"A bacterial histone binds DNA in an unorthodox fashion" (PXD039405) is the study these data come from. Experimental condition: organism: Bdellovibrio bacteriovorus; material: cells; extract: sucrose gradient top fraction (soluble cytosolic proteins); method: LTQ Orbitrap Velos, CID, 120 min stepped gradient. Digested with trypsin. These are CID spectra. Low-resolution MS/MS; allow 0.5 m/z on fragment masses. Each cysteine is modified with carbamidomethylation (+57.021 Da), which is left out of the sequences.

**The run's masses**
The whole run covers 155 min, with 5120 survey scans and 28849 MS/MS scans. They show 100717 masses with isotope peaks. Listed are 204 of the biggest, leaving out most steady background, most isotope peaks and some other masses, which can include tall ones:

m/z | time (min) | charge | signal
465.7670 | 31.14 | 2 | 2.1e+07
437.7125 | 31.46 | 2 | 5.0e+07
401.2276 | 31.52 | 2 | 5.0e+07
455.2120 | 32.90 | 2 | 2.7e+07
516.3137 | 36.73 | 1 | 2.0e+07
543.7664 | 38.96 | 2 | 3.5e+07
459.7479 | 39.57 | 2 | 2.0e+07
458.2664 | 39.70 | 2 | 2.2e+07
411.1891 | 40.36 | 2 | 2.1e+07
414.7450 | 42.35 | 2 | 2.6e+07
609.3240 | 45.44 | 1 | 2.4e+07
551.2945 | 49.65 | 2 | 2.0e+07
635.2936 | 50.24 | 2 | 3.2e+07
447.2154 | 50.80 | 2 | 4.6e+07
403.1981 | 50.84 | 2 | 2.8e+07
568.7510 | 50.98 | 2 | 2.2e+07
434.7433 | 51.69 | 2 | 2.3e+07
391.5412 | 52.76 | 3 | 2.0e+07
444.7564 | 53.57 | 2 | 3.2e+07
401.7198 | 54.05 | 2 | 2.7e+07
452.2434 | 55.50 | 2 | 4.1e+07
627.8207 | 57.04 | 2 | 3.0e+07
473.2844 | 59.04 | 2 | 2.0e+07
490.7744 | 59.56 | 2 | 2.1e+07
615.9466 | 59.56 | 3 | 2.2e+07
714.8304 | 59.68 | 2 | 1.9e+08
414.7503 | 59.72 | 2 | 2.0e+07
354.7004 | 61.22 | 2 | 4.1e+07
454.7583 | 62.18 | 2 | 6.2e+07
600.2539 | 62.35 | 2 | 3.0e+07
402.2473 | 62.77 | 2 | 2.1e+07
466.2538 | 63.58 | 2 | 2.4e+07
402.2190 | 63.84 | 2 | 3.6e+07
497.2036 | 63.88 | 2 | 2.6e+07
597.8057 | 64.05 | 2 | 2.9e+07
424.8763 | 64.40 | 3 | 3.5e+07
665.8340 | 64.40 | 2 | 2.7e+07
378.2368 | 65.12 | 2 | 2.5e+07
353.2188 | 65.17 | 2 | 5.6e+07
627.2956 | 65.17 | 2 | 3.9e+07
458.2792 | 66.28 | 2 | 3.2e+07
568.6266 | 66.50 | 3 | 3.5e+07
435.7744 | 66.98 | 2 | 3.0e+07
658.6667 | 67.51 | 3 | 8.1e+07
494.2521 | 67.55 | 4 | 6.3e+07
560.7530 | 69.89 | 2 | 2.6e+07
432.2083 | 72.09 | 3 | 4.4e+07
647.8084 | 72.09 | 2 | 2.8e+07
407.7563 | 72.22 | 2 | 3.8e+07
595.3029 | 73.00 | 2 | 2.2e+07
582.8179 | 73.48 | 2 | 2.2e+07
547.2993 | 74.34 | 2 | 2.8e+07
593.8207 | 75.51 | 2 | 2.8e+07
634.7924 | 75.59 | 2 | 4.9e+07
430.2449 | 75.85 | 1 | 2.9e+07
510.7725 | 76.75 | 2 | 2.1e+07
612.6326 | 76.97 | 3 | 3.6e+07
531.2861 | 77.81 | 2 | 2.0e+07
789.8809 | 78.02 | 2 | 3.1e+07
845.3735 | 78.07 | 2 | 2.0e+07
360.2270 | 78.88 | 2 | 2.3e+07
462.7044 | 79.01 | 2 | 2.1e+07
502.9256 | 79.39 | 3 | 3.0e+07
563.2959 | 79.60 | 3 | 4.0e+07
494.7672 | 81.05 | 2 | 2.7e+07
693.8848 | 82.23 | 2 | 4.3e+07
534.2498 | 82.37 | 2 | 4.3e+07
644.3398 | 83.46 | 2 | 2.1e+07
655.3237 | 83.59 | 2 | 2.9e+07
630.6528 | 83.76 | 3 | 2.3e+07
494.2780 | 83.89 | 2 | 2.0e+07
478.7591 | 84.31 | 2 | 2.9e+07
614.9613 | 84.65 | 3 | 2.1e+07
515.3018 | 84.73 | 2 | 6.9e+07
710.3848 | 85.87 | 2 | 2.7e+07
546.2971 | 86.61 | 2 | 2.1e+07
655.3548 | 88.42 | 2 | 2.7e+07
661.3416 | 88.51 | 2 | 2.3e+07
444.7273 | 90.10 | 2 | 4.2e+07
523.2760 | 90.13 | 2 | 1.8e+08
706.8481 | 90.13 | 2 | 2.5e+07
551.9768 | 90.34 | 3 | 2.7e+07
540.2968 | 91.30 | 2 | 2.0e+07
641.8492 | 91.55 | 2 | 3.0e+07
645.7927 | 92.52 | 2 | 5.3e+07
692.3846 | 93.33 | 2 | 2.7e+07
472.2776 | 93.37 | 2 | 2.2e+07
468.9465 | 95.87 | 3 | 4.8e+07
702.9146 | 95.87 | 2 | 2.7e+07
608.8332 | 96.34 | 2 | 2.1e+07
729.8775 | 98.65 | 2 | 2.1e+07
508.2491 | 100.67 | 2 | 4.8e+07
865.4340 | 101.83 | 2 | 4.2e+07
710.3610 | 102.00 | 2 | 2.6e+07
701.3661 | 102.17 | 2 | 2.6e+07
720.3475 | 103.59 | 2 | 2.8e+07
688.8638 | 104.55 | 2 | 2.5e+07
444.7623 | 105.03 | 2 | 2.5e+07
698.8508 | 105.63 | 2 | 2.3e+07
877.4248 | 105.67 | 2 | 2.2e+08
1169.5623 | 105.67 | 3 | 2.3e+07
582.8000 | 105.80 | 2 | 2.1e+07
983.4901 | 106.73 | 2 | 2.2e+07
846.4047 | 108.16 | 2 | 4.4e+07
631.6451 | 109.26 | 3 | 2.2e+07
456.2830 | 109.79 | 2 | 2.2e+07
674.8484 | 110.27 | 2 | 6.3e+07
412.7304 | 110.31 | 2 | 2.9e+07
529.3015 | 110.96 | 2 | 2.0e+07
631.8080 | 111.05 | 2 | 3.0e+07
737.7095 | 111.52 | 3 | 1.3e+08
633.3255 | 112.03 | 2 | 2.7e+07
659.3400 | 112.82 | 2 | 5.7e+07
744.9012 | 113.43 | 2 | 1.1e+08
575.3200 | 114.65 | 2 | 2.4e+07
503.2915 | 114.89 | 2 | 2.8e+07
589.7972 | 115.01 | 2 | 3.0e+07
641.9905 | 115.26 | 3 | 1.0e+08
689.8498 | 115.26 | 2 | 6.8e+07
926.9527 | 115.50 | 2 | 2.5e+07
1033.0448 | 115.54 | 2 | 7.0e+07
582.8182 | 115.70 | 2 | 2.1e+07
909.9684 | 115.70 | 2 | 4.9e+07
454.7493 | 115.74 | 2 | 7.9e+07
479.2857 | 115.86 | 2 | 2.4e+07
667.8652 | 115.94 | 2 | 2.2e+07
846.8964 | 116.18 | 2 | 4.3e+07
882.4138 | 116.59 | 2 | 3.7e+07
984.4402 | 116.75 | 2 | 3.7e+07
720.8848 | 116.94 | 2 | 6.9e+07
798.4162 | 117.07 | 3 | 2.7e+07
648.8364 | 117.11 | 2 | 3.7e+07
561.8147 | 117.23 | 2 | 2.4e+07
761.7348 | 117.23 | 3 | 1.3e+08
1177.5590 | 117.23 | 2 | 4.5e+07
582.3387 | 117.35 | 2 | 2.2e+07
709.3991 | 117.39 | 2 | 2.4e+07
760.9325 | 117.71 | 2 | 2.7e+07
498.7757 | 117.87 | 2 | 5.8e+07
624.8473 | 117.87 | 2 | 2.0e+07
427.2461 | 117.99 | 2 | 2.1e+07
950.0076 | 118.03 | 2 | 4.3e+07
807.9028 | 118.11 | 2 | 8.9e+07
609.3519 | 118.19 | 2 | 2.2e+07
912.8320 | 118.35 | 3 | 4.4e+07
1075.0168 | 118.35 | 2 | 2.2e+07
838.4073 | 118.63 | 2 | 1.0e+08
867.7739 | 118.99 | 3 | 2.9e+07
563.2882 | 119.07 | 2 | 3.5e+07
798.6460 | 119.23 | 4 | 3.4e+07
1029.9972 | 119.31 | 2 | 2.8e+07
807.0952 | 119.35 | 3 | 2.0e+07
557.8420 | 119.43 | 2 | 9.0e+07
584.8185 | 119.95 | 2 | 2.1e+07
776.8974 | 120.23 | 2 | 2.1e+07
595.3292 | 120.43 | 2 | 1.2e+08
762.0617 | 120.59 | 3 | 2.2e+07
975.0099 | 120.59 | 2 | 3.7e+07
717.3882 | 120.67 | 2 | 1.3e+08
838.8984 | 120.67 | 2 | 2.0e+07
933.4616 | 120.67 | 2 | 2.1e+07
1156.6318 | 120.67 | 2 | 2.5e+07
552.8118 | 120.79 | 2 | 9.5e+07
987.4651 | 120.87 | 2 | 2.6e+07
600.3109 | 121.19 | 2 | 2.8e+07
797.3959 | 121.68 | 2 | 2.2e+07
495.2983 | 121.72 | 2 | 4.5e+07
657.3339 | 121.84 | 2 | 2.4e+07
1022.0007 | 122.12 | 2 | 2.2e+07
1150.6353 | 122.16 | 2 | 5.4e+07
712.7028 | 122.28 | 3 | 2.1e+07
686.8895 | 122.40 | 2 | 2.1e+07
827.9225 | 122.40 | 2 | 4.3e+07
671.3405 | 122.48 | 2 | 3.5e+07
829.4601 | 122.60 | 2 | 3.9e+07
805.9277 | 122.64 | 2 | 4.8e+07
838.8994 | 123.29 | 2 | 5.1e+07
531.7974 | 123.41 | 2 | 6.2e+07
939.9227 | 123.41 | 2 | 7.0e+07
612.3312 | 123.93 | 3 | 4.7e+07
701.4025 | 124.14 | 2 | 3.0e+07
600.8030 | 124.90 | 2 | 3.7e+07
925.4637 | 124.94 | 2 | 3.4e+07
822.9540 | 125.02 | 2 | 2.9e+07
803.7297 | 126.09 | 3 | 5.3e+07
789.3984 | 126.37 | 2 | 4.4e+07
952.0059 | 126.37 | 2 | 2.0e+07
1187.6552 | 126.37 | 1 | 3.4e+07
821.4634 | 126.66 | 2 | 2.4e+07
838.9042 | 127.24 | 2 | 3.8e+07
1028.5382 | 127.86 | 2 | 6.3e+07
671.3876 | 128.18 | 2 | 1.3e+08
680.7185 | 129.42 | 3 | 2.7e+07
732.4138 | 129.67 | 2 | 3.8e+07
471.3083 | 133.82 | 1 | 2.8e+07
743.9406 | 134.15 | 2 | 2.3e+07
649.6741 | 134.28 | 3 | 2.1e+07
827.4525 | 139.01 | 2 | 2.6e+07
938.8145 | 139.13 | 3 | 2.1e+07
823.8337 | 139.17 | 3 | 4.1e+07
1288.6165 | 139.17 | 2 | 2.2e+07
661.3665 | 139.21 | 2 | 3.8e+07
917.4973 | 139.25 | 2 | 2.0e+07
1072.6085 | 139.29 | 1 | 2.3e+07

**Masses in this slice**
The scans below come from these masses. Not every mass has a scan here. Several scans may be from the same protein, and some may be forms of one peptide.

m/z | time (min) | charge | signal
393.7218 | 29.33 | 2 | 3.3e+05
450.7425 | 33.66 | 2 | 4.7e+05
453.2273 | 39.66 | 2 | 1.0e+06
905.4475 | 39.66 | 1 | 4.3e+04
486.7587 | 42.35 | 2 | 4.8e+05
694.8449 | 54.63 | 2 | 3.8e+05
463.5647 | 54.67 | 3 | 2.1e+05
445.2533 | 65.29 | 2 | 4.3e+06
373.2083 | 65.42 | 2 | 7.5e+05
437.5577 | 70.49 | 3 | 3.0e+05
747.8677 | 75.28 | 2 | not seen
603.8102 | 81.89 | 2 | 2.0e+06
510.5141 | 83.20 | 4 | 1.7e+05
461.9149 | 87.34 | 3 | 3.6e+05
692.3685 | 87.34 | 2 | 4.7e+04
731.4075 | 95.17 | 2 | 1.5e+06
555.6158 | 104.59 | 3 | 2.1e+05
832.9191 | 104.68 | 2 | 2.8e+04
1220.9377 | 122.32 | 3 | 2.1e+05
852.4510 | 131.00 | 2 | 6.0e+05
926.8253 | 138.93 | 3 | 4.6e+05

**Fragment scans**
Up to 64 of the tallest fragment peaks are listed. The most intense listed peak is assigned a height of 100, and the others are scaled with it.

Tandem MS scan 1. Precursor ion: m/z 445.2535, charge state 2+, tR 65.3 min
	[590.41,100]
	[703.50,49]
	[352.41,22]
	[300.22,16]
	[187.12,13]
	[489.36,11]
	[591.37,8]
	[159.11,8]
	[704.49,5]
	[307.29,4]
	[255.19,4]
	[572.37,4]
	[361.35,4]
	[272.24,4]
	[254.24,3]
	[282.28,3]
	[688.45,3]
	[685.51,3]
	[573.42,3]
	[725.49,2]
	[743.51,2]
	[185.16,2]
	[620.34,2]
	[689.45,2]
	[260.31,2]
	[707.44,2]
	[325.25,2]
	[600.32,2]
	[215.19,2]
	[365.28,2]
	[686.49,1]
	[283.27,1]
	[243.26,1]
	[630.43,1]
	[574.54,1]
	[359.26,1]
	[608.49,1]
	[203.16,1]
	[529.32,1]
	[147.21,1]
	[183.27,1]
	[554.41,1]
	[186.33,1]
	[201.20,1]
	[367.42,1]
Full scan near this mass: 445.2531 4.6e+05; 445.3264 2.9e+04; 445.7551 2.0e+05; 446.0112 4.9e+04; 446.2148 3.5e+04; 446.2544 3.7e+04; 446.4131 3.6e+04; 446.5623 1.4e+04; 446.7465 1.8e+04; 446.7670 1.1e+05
Fragment matches: {"361.35": "y3 +TLK", "489.36": "y4 +Q", "590.41": "y5 +T", "703.50": "y6 +I", "352.41": "y6^2+", "187.12": "b2 +DA", "300.22": "b3 +I", "743.51": "b7", "572.37": "y5-H2O", "685.51": "y6-H2O", "282.28": "b3-H2O", "725.49": "b7-H2O", "159.11": "a2", "272.24": "a3", "591.37": "y5 M+1", "704.49": "y6 M+1"}
Best match: DAITQTLK, probability 99%

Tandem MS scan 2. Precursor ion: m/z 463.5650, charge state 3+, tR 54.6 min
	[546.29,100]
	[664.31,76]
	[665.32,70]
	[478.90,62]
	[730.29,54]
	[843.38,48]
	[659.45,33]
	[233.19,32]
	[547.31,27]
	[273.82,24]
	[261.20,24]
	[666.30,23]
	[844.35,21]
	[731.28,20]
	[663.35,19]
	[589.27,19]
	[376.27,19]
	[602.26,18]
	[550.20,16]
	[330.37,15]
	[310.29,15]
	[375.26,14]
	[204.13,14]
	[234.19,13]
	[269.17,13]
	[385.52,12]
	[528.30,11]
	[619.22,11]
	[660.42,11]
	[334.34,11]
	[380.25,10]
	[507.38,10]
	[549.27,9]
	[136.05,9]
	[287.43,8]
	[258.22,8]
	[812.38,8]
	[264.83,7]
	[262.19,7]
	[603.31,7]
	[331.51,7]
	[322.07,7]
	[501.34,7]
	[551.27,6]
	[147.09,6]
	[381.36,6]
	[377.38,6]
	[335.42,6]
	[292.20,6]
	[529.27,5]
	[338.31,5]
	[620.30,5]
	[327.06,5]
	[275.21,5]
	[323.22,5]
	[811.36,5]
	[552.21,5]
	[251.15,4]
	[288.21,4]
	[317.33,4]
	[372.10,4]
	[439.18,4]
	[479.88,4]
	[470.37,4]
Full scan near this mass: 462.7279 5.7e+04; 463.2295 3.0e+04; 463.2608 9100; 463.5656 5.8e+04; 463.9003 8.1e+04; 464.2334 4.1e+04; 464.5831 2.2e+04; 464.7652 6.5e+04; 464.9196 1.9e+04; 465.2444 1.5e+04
Fragment matches: {"147.09": "y1 +K", "275.21": "y2 +Q", "376.27": "y3 +T", "546.29": "y5 +IG", "273.82": "y5^2+", "659.45": "y6 +I", "330.37": "y6^2+", "439.18": "b4", "602.26": "b5 +Y", "730.29": "b6 +Q", "843.38": "b7 +I", "478.90": "b8^2+ +I", "507.38": "b9^2+ +G", "258.22": "y2-NH3", "528.30": "y5-H2O", "136.05": "immonium Y", "377.38": "y3 M+1", "529.27": "y5-H2O M+1", "547.31": "y5 M+1", "603.31": "b5 M+1", "660.42": "y6 M+1", "731.28": "b6 M+1", "844.35": "b7 M+1"}
Best match: GHEDYQIIGTQK, probability 99%

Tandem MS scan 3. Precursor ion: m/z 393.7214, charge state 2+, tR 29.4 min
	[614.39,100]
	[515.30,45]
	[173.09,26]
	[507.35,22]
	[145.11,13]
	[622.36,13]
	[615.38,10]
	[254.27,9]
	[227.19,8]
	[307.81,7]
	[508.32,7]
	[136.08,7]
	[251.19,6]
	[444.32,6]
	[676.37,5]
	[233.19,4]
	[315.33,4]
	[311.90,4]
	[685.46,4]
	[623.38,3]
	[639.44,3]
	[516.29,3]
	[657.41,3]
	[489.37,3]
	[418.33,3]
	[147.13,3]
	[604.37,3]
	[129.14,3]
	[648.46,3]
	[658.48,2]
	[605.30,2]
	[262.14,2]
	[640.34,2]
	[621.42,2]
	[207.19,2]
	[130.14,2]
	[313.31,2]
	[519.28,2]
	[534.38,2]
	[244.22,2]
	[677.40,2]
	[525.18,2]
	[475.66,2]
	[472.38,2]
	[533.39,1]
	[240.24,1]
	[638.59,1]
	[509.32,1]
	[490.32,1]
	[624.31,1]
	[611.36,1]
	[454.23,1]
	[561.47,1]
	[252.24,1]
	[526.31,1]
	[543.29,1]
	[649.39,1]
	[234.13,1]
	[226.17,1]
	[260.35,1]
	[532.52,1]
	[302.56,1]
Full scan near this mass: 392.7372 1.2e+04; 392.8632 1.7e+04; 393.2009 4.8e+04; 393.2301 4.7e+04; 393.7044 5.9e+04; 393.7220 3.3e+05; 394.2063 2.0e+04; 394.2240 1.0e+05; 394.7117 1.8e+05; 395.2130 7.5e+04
Fragment matches: {"147.13": "y1 +K", "315.33": "y3 +AP", "515.30": "y5 +AE", "614.39": "y6 +V", "307.81": "y6^2+", "685.46": "y7 +A", "173.09": "b2 +TA", "640.34": "b7", "129.14": "y1-H2O", "227.19": "y2-NH3", "254.27": "b3-H2O", "622.36": "b7-H2O", "145.11": "a2", "516.29": "y5 M+1", "615.38": "y6 M+1", "623.38": "b7-H2O M+1"}
Best match: TAVAEAPK, probability 99%

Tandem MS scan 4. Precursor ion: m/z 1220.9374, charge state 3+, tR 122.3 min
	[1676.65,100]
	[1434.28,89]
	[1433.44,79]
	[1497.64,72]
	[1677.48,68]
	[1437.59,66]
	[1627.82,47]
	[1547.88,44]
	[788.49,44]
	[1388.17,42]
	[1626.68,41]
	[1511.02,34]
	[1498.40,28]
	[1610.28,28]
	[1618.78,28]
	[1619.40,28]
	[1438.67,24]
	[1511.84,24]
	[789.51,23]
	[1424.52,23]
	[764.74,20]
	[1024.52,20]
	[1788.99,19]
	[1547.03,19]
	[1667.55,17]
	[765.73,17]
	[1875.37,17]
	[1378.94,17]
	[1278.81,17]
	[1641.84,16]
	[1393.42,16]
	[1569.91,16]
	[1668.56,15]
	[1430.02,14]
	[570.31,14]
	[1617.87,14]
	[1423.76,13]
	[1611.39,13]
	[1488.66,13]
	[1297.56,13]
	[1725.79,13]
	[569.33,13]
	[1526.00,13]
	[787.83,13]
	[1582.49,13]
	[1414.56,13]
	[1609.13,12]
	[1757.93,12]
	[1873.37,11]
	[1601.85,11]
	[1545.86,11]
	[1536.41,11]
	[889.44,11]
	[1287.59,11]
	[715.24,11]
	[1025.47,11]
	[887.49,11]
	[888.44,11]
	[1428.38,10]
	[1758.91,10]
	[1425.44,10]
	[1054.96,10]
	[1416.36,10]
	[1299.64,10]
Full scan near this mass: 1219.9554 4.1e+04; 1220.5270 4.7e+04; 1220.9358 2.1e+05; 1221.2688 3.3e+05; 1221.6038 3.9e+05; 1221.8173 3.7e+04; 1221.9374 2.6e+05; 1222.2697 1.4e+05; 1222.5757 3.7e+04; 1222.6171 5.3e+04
Fragment matches: {"788.49": "y6", "887.49": "y7 +V", "1024.52": "y8 +H", "1297.56": "y11 +DGT", "1626.68": "y14 +SQN", "1725.79": "y15 +V", "1433.44": "y24^2+", "1497.64": "y25^2+ +K", "1547.03": "y26^2+ +V", "1582.49": "y27^2+ +A", "1617.87": "y28^2+ +A", "569.33": "b6", "1641.84": "b15", "1788.99": "b16 +F", "1388.17": "b25^2+", "1437.59": "b26^2+ +V", "1511.02": "b27^2+ +F", "1618.78": "b29^2+ +SE", "1676.65": "b30^2+ +D", "1378.94": "b25-H2O^2+", "1428.38": "b26-H2O^2+", "1667.55": "b30-H2O^2+", "789.51": "y6 M+1", "1025.47": "y8 M+1", "1627.82": "y14 M+1"}
Best match: EAILAAVKPQESQYLFFVSQNDGTHVFSEDYK, probability 99%

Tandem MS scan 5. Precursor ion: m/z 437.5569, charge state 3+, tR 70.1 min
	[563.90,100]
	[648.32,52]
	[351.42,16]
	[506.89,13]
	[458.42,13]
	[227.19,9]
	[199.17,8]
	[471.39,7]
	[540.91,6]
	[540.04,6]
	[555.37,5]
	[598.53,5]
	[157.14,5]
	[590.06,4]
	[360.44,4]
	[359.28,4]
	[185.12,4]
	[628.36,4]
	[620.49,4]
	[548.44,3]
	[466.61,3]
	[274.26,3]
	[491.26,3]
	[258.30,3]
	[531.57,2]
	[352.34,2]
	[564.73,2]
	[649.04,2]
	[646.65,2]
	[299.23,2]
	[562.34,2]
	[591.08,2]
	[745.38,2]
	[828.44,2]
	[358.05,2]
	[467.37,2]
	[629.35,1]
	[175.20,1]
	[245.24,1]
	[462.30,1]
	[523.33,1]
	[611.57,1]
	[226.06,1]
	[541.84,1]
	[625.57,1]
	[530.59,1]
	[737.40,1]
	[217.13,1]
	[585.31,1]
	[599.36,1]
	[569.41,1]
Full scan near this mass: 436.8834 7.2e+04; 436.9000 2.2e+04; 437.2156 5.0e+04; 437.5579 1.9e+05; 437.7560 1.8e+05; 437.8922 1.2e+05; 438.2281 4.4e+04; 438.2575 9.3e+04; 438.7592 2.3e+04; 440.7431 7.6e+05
Fragment matches: {"471.39": "y7^2+", "506.89": "y8^2+ +A", "563.90": "y9^2+ +N", "620.49": "y10^2+ +L", "185.12": "b2 +AL", "351.42": "b7^2+", "157.14": "a2"}
Best match: ALNALAM(+15.99)YHYK, probability 98%

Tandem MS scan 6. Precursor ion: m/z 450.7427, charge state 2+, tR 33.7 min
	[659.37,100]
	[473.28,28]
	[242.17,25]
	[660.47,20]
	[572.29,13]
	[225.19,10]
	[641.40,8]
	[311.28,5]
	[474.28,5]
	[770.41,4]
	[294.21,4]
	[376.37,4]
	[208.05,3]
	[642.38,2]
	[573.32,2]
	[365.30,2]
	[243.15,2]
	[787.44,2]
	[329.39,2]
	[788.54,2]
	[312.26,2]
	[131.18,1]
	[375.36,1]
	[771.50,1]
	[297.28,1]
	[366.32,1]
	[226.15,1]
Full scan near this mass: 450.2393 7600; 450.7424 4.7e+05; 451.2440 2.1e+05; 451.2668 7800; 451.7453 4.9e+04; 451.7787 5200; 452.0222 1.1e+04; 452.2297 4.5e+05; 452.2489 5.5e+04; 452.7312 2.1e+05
Fragment matches: {"376.37": "y3 +NDK", "473.28": "y4 +P", "572.29": "y5 +V", "659.37": "y6 +S", "242.17": "b2 +LQ", "641.40": "y6-H2O", "770.41": "y7-NH3", "225.19": "b2-NH3", "311.28": "b3-H2O", "474.28": "y4 M+1", "573.32": "y5 M+1", "660.47": "y6 M+1", "771.50": "y7-NH3 M+1"}
Best match: LQSVPNDK, probability 99%

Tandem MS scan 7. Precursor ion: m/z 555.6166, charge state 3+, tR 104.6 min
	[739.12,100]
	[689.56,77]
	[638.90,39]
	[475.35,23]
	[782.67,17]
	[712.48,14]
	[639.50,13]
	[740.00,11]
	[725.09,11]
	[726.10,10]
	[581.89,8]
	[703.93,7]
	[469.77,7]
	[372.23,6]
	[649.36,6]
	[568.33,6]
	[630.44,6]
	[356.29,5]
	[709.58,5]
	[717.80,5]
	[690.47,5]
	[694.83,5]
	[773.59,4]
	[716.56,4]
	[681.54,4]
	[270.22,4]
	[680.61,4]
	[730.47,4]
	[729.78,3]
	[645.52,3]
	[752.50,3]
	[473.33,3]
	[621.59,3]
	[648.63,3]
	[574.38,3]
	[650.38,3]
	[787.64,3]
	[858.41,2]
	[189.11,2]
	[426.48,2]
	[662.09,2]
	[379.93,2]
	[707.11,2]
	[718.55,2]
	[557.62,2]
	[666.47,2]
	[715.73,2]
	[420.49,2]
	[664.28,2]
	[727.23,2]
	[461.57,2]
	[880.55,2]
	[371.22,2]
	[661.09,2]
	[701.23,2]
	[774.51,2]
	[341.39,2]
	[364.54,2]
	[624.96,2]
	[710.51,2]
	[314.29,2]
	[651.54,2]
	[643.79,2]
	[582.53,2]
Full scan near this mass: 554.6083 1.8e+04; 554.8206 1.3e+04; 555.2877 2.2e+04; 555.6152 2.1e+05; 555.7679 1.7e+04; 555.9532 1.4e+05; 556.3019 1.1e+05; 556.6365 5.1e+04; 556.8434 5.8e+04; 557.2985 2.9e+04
Fragment matches: {"568.33": "y5", "681.54": "y6 +I", "752.50": "y7 +A", "638.90": "y11^2+", "689.56": "y12^2+ +T", "739.12": "y13^2+ +V", "782.67": "y14^2+ +S", "189.11": "b2 +TS", "371.22": "b4-H2O"}
Best match: TSVTYMTEAILNHGK, probability 99%

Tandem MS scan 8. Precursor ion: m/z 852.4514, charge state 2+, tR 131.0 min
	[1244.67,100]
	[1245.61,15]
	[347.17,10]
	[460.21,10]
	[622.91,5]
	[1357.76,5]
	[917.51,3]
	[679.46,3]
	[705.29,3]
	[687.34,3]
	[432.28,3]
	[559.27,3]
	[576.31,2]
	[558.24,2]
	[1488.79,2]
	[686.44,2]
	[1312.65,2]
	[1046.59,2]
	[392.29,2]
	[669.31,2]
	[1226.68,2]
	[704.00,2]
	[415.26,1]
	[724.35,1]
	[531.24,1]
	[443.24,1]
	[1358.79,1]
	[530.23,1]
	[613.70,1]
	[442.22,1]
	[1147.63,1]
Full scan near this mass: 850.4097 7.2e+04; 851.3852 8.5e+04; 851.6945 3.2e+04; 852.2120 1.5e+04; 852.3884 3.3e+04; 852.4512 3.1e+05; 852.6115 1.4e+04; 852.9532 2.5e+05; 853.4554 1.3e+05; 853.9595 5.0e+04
Fragment matches: {"392.29": "y4", "576.31": "y6 +AI", "705.29": "y7 +E", "917.51": "y9 +VL", "1244.67": "y12 +PTE", "622.91": "y12^2+", "1357.76": "y13 +I", "679.46": "y13^2+", "347.17": "b3 +TNM", "460.21": "b4 +I", "1312.65": "b12", "558.24": "y6-H2O", "559.27": "y6-NH3", "687.34": "y7-H2O", "1226.68": "y12-H2O", "442.22": "b4-H2O", "432.28": "a4", "1245.61": "y12 M+1", "1358.79": "y13 M+1"}
Best match: TNMIPTEVLEAITSGK, probability 99%

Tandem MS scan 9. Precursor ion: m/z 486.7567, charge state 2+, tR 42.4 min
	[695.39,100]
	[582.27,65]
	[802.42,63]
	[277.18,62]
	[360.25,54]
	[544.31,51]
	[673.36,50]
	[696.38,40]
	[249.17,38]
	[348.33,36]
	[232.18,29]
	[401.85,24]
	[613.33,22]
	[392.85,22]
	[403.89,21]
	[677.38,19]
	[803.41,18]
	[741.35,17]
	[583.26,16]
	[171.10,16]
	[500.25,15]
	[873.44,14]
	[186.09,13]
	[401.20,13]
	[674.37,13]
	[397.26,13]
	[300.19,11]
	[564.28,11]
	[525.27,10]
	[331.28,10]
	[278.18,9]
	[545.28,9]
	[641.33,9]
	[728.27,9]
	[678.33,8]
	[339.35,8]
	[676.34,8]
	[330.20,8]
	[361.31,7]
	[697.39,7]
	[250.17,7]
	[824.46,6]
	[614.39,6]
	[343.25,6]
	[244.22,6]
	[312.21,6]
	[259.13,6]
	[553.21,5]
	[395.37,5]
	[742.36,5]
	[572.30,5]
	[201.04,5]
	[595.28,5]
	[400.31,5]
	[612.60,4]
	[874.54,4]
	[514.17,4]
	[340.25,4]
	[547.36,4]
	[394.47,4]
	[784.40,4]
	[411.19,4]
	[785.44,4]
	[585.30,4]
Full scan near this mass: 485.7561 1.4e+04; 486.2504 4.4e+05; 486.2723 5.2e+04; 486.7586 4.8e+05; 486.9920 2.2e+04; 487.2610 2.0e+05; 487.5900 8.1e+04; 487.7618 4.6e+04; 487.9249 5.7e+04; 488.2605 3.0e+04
Fragment matches: {"232.18": "y2 +GR", "360.25": "y3 +Q", "544.31": "y5 +AL", "673.36": "y6 +E", "802.42": "y7 +E", "401.85": "y7^2+", "873.44": "y8 +A", "171.10": "b2 +VA", "300.19": "b3 +E", "500.25": "b5 +EA", "613.33": "b6 +L", "741.35": "b7 +Q", "343.25": "y3-NH3", "784.40": "y7-H2O", "392.85": "y7-H2O^2+", "411.19": "b4-H2O", "595.28": "b6-H2O", "401.20": "a4", "585.30": "a6", "361.31": "y3 M+1", "545.28": "y5 M+1", "614.39": "b6 M+1", "674.37": "y6 M+1", "742.36": "b7 M+1", "803.41": "y7 M+1", "874.54": "y8 M+1"}
Best match: VAEEALQGR, probability 90%

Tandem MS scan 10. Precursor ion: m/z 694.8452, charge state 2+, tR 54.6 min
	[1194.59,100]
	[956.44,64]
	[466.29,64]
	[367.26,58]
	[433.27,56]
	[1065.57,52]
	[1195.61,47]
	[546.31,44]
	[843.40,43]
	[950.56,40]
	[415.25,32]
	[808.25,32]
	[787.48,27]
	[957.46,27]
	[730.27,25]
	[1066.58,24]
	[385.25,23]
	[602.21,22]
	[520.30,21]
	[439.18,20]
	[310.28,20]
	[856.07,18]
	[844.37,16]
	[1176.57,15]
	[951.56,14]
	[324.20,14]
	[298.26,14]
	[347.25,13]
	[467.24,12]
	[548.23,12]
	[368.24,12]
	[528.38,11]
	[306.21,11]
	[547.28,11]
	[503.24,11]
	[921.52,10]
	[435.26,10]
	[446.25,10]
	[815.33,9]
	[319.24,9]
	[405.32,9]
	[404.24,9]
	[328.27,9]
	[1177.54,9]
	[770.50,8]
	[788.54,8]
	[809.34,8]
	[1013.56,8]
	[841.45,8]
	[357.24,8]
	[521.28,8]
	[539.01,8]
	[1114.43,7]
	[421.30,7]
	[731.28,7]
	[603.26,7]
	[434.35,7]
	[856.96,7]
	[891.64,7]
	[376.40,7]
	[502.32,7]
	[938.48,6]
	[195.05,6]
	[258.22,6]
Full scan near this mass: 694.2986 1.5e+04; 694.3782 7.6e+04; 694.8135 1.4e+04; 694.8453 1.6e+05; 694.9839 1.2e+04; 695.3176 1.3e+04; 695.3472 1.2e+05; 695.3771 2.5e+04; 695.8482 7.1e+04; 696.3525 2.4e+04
The same neutral mass as scan 2, in a different charge state and at about the same time. The peaks in common include scan 2's b4, b5, b6, b7, y3 and y5.
Fragment matches: {"376.40": "y3 +TQK", "433.27": "y4 +G", "546.31": "y5 +I", "787.48": "y7 +QI", "950.56": "y8 +Y", "1065.57": "y9 +D", "1194.59": "y10 +E", "195.05": "b2 +GH", "324.20": "b3 +E", "439.18": "b4 +D", "602.21": "b5 +Y", "730.27": "b6 +Q", "843.40": "b7 +I", "956.44": "b8 +I", "1013.56": "b9 +G", "1114.43": "b10 +T", "258.22": "y2-NH3", "415.25": "y4-H2O", "528.38": "y5-H2O", "770.50": "y7-NH3", "385.25": "y7-H2O^2+", "1176.57": "y10-H2O", "306.21": "b3-H2O", "421.30": "b4-H2O", "938.48": "b8-H2O", "815.33": "a7", "434.35": "y4 M+1", "547.28": "y5 M+1", "603.26": "b5 M+1", "731.28": "b6 M+1", "788.54": "y7 M+1", "844.37": "b7 M+1", "951.56": "y8 M+1", "957.46": "b8 M+1", "1066.58": "y9 M+1", "1195.61": "y10 M+1"}
Best match: GHEDYQIIGTQK, probability 99%

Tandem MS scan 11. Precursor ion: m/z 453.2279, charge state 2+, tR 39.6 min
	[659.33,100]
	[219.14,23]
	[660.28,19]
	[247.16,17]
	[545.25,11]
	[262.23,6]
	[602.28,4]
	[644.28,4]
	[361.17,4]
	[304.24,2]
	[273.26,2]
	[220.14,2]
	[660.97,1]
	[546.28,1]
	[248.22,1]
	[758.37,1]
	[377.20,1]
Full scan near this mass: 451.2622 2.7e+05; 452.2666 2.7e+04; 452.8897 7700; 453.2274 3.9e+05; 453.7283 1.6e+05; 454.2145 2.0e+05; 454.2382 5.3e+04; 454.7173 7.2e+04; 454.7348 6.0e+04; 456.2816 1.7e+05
Fragment matches: {"262.23": "y2 +SR", "377.20": "y3 +D", "545.25": "y5 +PA", "273.26": "y5^2+", "602.28": "y6 +G", "659.33": "y7 +G", "247.16": "b2 +FV", "304.24": "b3 +G", "361.17": "b4 +G", "644.28": "b7 +PAD", "219.14": "a2", "546.28": "y5 M+1", "660.28": "y7 M+1"}
Best match: FVGGPADSR, probability 99%

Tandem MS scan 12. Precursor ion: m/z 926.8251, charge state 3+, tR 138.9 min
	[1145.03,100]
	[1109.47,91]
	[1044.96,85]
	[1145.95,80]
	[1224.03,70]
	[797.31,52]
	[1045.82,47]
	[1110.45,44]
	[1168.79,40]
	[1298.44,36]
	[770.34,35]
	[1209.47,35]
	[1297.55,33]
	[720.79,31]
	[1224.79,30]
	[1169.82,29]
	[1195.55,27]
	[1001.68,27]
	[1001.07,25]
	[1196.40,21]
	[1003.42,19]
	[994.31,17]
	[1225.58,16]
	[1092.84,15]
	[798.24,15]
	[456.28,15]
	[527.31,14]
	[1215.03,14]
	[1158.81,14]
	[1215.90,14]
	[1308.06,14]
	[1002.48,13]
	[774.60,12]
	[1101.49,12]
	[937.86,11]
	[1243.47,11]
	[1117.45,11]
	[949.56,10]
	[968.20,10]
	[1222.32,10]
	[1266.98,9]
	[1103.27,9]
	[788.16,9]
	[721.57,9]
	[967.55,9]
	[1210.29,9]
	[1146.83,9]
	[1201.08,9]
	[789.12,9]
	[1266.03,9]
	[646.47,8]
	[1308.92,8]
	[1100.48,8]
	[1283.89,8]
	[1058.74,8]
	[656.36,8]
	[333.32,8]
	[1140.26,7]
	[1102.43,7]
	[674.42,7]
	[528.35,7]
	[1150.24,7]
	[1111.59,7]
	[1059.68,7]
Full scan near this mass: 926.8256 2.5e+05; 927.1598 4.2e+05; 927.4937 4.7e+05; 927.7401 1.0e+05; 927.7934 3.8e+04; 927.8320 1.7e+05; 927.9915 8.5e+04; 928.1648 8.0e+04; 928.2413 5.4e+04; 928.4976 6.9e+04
Fragment matches: {"646.47": "y6", "774.60": "y7 +Q", "1168.79": "y11", "1283.89": "y12 +D", "720.79": "y13^2+ +R", "770.34": "y14^2+ +V", "1001.07": "y18^2+", "1044.96": "y19^2+ +S", "1145.03": "y21^2+ +AE", "1195.55": "y22^2+ +T", "1297.55": "y24^2+ +FG", "1003.42": "b19^2+", "674.42": "b7-NH3", "1109.47": "y20^2+ or b11-H2O", "1224.03": "y23^2+ or b23^2+", "1169.82": "y11 M+1"}
Best match: QGFGTAESFMALVRDPALIQSLLGEK, probability 99%

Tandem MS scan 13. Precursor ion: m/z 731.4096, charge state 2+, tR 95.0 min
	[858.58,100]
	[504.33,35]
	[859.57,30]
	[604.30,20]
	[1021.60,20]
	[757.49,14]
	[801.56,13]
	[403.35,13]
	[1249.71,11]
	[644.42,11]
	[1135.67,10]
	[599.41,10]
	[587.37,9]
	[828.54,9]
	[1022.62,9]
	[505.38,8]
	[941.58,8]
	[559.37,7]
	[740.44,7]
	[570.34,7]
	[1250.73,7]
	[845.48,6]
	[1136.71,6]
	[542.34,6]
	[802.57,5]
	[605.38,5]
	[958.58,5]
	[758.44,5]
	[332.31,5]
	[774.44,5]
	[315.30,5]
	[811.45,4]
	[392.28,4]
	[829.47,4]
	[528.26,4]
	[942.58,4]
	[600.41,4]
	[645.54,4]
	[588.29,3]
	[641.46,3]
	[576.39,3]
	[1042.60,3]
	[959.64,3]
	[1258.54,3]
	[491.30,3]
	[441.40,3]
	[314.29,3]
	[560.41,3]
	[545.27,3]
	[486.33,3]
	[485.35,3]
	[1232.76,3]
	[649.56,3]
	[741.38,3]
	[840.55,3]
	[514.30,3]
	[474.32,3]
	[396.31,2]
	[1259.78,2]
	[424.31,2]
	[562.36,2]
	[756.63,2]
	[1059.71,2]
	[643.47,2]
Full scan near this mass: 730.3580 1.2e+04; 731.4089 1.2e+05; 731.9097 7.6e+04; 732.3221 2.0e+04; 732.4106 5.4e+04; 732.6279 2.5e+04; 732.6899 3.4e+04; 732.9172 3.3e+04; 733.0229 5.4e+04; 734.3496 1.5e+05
Fragment matches: {"332.31": "y3 +QGK", "403.35": "y4 +A", "504.33": "y5 +T", "801.56": "y8 +IAL", "858.58": "y9 +G", "1021.60": "y10 +Y", "1135.67": "y11 +N", "1249.71": "y12 +N", "441.40": "b4", "604.30": "b5 +Y", "774.44": "b7 +GI", "845.48": "b8 +A", "958.58": "b9 +L", "1059.71": "b10 +T", "314.29": "y3-H2O", "315.30": "y3-NH3", "486.33": "y5-H2O", "599.41": "y6-H2O", "840.55": "y9-H2O", "1232.76": "y12-NH3", "424.31": "b4-NH3", "587.37": "b5-NH3", "643.47": "b6-H2O", "644.42": "b6-NH3", "757.49": "b7-NH3", "828.54": "b8-NH3", "941.58": "b9-NH3", "1042.60": "b10-NH3", "576.39": "a5", "505.38": "y5 M+1", "588.29": "b5-NH3 M+1", "605.38": "b5 M+1", "645.54": "b6-NH3 M+1", "758.44": "b7-NH3 M+1", "802.57": "y8 M+1", "829.47": "b8-NH3 M+1", "859.57": "y9 M+1", "942.58": "b9-NH3 M+1", "959.64": "b9 M+1", "1022.62": "y10 M+1", "1136.71": "y11 M+1", "1250.73": "y12 M+1"}
Best match: VLNNYGIALTAQGK, probability 99%

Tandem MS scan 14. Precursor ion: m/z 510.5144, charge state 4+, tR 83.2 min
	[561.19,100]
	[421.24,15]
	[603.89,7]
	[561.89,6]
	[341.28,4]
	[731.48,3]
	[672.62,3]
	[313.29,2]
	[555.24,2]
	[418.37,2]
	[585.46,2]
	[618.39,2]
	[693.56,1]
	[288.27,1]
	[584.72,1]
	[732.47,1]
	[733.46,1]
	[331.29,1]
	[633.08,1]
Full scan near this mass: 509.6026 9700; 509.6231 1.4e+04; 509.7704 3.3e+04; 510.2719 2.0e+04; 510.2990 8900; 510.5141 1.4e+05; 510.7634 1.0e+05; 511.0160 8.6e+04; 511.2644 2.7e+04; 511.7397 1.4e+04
Fragment matches: {"672.62": "y5", "561.19": "y14^3+", "603.89": "y16^3+ +GA", "341.28": "b4-H2O"}
Best match: ETGAPEERPLISSVFHNR, probability 65%

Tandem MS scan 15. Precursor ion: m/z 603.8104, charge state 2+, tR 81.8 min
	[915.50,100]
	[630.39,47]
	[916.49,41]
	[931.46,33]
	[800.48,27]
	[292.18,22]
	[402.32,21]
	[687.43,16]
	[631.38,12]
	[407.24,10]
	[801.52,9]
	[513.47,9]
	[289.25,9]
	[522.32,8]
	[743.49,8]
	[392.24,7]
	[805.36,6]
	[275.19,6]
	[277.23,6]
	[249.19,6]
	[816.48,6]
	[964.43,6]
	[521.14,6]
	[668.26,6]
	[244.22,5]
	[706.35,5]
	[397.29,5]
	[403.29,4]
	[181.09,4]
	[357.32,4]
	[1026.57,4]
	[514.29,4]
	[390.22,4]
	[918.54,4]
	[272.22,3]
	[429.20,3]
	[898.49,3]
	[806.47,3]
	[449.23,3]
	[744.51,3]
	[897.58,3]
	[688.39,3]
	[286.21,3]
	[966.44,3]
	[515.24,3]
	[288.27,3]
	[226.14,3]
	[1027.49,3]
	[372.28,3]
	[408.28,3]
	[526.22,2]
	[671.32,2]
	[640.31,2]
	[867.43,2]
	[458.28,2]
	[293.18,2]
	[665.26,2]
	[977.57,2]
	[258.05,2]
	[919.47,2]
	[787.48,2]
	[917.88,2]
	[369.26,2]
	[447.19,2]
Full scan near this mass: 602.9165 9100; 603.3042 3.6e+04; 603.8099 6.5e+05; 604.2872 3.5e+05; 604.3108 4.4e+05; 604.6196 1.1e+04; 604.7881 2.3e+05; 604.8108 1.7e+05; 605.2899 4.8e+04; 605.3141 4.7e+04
Fragment matches: {"289.25": "y2 +NR", "402.32": "y3 +I", "630.39": "y5 +EV", "743.49": "y6 +L", "372.28": "y6^2+", "800.48": "y7 +G", "915.50": "y8 +D", "458.28": "y8^2+", "522.32": "y9^2+ +Q", "292.18": "b2 +YQ", "407.24": "b3 +D", "706.35": "b6 +GLE", "805.36": "b7 +V", "918.54": "b8 +I", "272.22": "y2-NH3", "897.58": "y8-H2O", "898.49": "y8-NH3", "1026.57": "y9-NH3", "513.47": "y9-H2O^2+", "275.19": "b2-NH3", "390.22": "b3-NH3", "447.19": "b4-NH3", "787.48": "b7-H2O", "403.29": "y3 M+1", "408.28": "b3 M+1", "631.38": "y5 M+1", "744.51": "y6 M+1", "801.52": "y7 M+1", "806.47": "b7 M+1", "916.49": "y8 M+1", "919.47": "b8 M+1", "1027.49": "y9-NH3 M+1"}
Best match: YQDGLEVINR, probability 99%

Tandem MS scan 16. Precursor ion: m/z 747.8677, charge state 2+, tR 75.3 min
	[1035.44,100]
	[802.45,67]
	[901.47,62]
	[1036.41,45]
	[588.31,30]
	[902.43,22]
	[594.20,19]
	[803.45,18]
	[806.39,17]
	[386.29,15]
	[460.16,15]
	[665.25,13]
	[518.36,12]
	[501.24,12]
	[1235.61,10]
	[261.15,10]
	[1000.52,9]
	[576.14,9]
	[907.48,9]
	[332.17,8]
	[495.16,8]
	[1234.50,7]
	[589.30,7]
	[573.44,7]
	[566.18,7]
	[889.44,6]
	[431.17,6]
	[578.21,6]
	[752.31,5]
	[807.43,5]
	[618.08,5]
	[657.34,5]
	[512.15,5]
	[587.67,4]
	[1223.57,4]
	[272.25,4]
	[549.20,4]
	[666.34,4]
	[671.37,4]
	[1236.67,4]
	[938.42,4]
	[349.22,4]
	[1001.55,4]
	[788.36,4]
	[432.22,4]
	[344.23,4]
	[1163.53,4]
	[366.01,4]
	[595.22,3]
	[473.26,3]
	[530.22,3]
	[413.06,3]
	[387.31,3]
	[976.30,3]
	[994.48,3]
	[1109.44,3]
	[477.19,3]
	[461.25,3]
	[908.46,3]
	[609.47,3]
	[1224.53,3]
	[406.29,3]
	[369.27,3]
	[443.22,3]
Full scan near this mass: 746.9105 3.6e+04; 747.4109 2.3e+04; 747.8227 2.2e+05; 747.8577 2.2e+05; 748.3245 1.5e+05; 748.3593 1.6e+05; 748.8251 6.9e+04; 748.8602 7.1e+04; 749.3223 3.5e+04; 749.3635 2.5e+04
Fragment matches: {"272.25": "y2 +PR", "386.29": "y3 +N", "501.24": "y4 +D", "588.31": "y5 +S", "802.45": "y7 +IT", "901.47": "y8 +V", "1000.52": "y9 +V", "366.01": "b3 +YSD", "495.16": "b4 +E", "594.20": "b5 +V", "806.39": "b7 +VI", "907.48": "b8 +T", "994.48": "b9 +S", "1109.44": "b10 +D", "1223.57": "b11 +N", "369.27": "y3-NH3", "671.37": "y6-H2O", "477.19": "b4-H2O", "576.14": "b5-H2O", "788.36": "b7-H2O", "889.44": "b8-H2O", "566.18": "a5", "665.25": "a6", "387.31": "y3 M+1", "589.30": "y5 M+1", "595.22": "b5 M+1", "803.45": "y7 M+1", "807.43": "b7 M+1", "902.43": "y8 M+1", "908.46": "b8 M+1", "1001.55": "y9 M+1", "1224.53": "b11 M+1"}
Best match: YSDEVVITSDNPR, probability 90%

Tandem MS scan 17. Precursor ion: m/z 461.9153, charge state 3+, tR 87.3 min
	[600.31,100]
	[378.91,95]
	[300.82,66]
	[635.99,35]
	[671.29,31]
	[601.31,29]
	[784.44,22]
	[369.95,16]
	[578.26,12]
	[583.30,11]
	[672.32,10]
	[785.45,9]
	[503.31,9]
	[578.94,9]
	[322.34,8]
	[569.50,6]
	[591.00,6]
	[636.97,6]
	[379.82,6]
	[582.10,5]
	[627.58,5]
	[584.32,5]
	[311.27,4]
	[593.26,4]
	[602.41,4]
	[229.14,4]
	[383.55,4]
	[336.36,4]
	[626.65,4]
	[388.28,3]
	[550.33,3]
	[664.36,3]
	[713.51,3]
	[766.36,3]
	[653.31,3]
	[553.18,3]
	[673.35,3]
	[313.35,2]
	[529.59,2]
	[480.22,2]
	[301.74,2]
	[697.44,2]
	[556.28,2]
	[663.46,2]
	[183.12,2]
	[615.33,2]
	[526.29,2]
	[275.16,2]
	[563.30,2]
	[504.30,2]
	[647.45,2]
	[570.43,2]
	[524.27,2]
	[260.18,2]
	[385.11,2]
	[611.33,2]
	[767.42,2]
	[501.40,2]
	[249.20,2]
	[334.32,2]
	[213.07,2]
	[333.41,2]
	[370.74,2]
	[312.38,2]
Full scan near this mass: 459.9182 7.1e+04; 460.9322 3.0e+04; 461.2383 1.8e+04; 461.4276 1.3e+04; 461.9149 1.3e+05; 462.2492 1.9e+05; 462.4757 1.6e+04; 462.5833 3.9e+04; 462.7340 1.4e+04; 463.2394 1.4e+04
Fragment matches: {"388.28": "y4", "503.31": "y5 +D", "600.31": "y6 +P", "300.82": "y6^2+", "713.51": "y7 +I", "578.26": "y11^2+", "635.99": "y12^2+ +D", "229.14": "b2 +LD", "671.29": "b6", "784.44": "b7 +I", "504.30": "y5 M+1", "601.31": "y6 M+1", "672.32": "b6 M+1", "785.45": "b7 M+1"}
Best match: LDGHTFIPDAVAK, probability 99%

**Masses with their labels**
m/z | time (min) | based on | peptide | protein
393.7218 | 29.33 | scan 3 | TAVAEAPK | aglT
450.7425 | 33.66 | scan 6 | LQSVPNDK | murE
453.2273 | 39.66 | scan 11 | FVGGPADSR | aglT
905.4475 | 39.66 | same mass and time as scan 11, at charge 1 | FVGGPADSR | aglT
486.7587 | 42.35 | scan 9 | VAEEALQGR | murE
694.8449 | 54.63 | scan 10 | GHEDYQIIGTQK | murE
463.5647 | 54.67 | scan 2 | GHEDYQIIGTQK | murE
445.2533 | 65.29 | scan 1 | DAITQTLK | murE
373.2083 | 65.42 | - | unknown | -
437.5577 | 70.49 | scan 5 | ALNALAM(+15.99)YHYK | aglT
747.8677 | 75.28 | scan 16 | YSDEVVITSDNPR | murE
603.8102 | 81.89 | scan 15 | YQDGLEVINR | aglT
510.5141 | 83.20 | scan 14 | ETGAPEERPLISSVFHNR (uncertain) | mltG, if the peptide is right
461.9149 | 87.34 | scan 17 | LDGHTFIPDAVAK | murE
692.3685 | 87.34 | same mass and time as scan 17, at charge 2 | LDGHTFIPDAVAK | murE
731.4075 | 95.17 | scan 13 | VLNNYGIALTAQGK | aglT
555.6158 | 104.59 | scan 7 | TSVTYMTEAILNHGK | murE
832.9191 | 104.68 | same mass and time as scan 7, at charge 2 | TSVTYMTEAILNHGK | murE
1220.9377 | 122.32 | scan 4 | EAILAAVKPQESQYLFFVSQNDGTHVFSEDYK | mltG
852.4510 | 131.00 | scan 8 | TNMIPTEVLEAITSGK | mltG
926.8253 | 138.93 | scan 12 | QGFGTAESFMALVRDPALIQSLLGEK | mltG

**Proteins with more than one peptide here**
- Scans 1, 2, 6, 7, 9, 10, 16 and 17: 7 peptides of UDP-N-acetylmuramoyl-L-alanyl-D-glutamate--2,6-diaminopimelate ligase (murE, Q6MIF4). These scans cover residues 47-59, 117-131, 338-345, 405-417, 448-455, 469-480 and 488-496 of its 496 residues.
- Scans 3, 5, 11, 13 and 15: 5 peptides of Adventurous gliding motility protein T (aglT, Q6MPL6). These scans cover residues 30-37, 95-105, 197-210, 246-255 and 258-266 of its 281 residues.
- Scans 4, 8 and 12: 3 peptides of Endolytic murein transglycosylase (mltG, Q6MRF5). These scans cover residues 93-108, 132-157 and 295-326 of its 360 residues. Scan 14 may belong here too.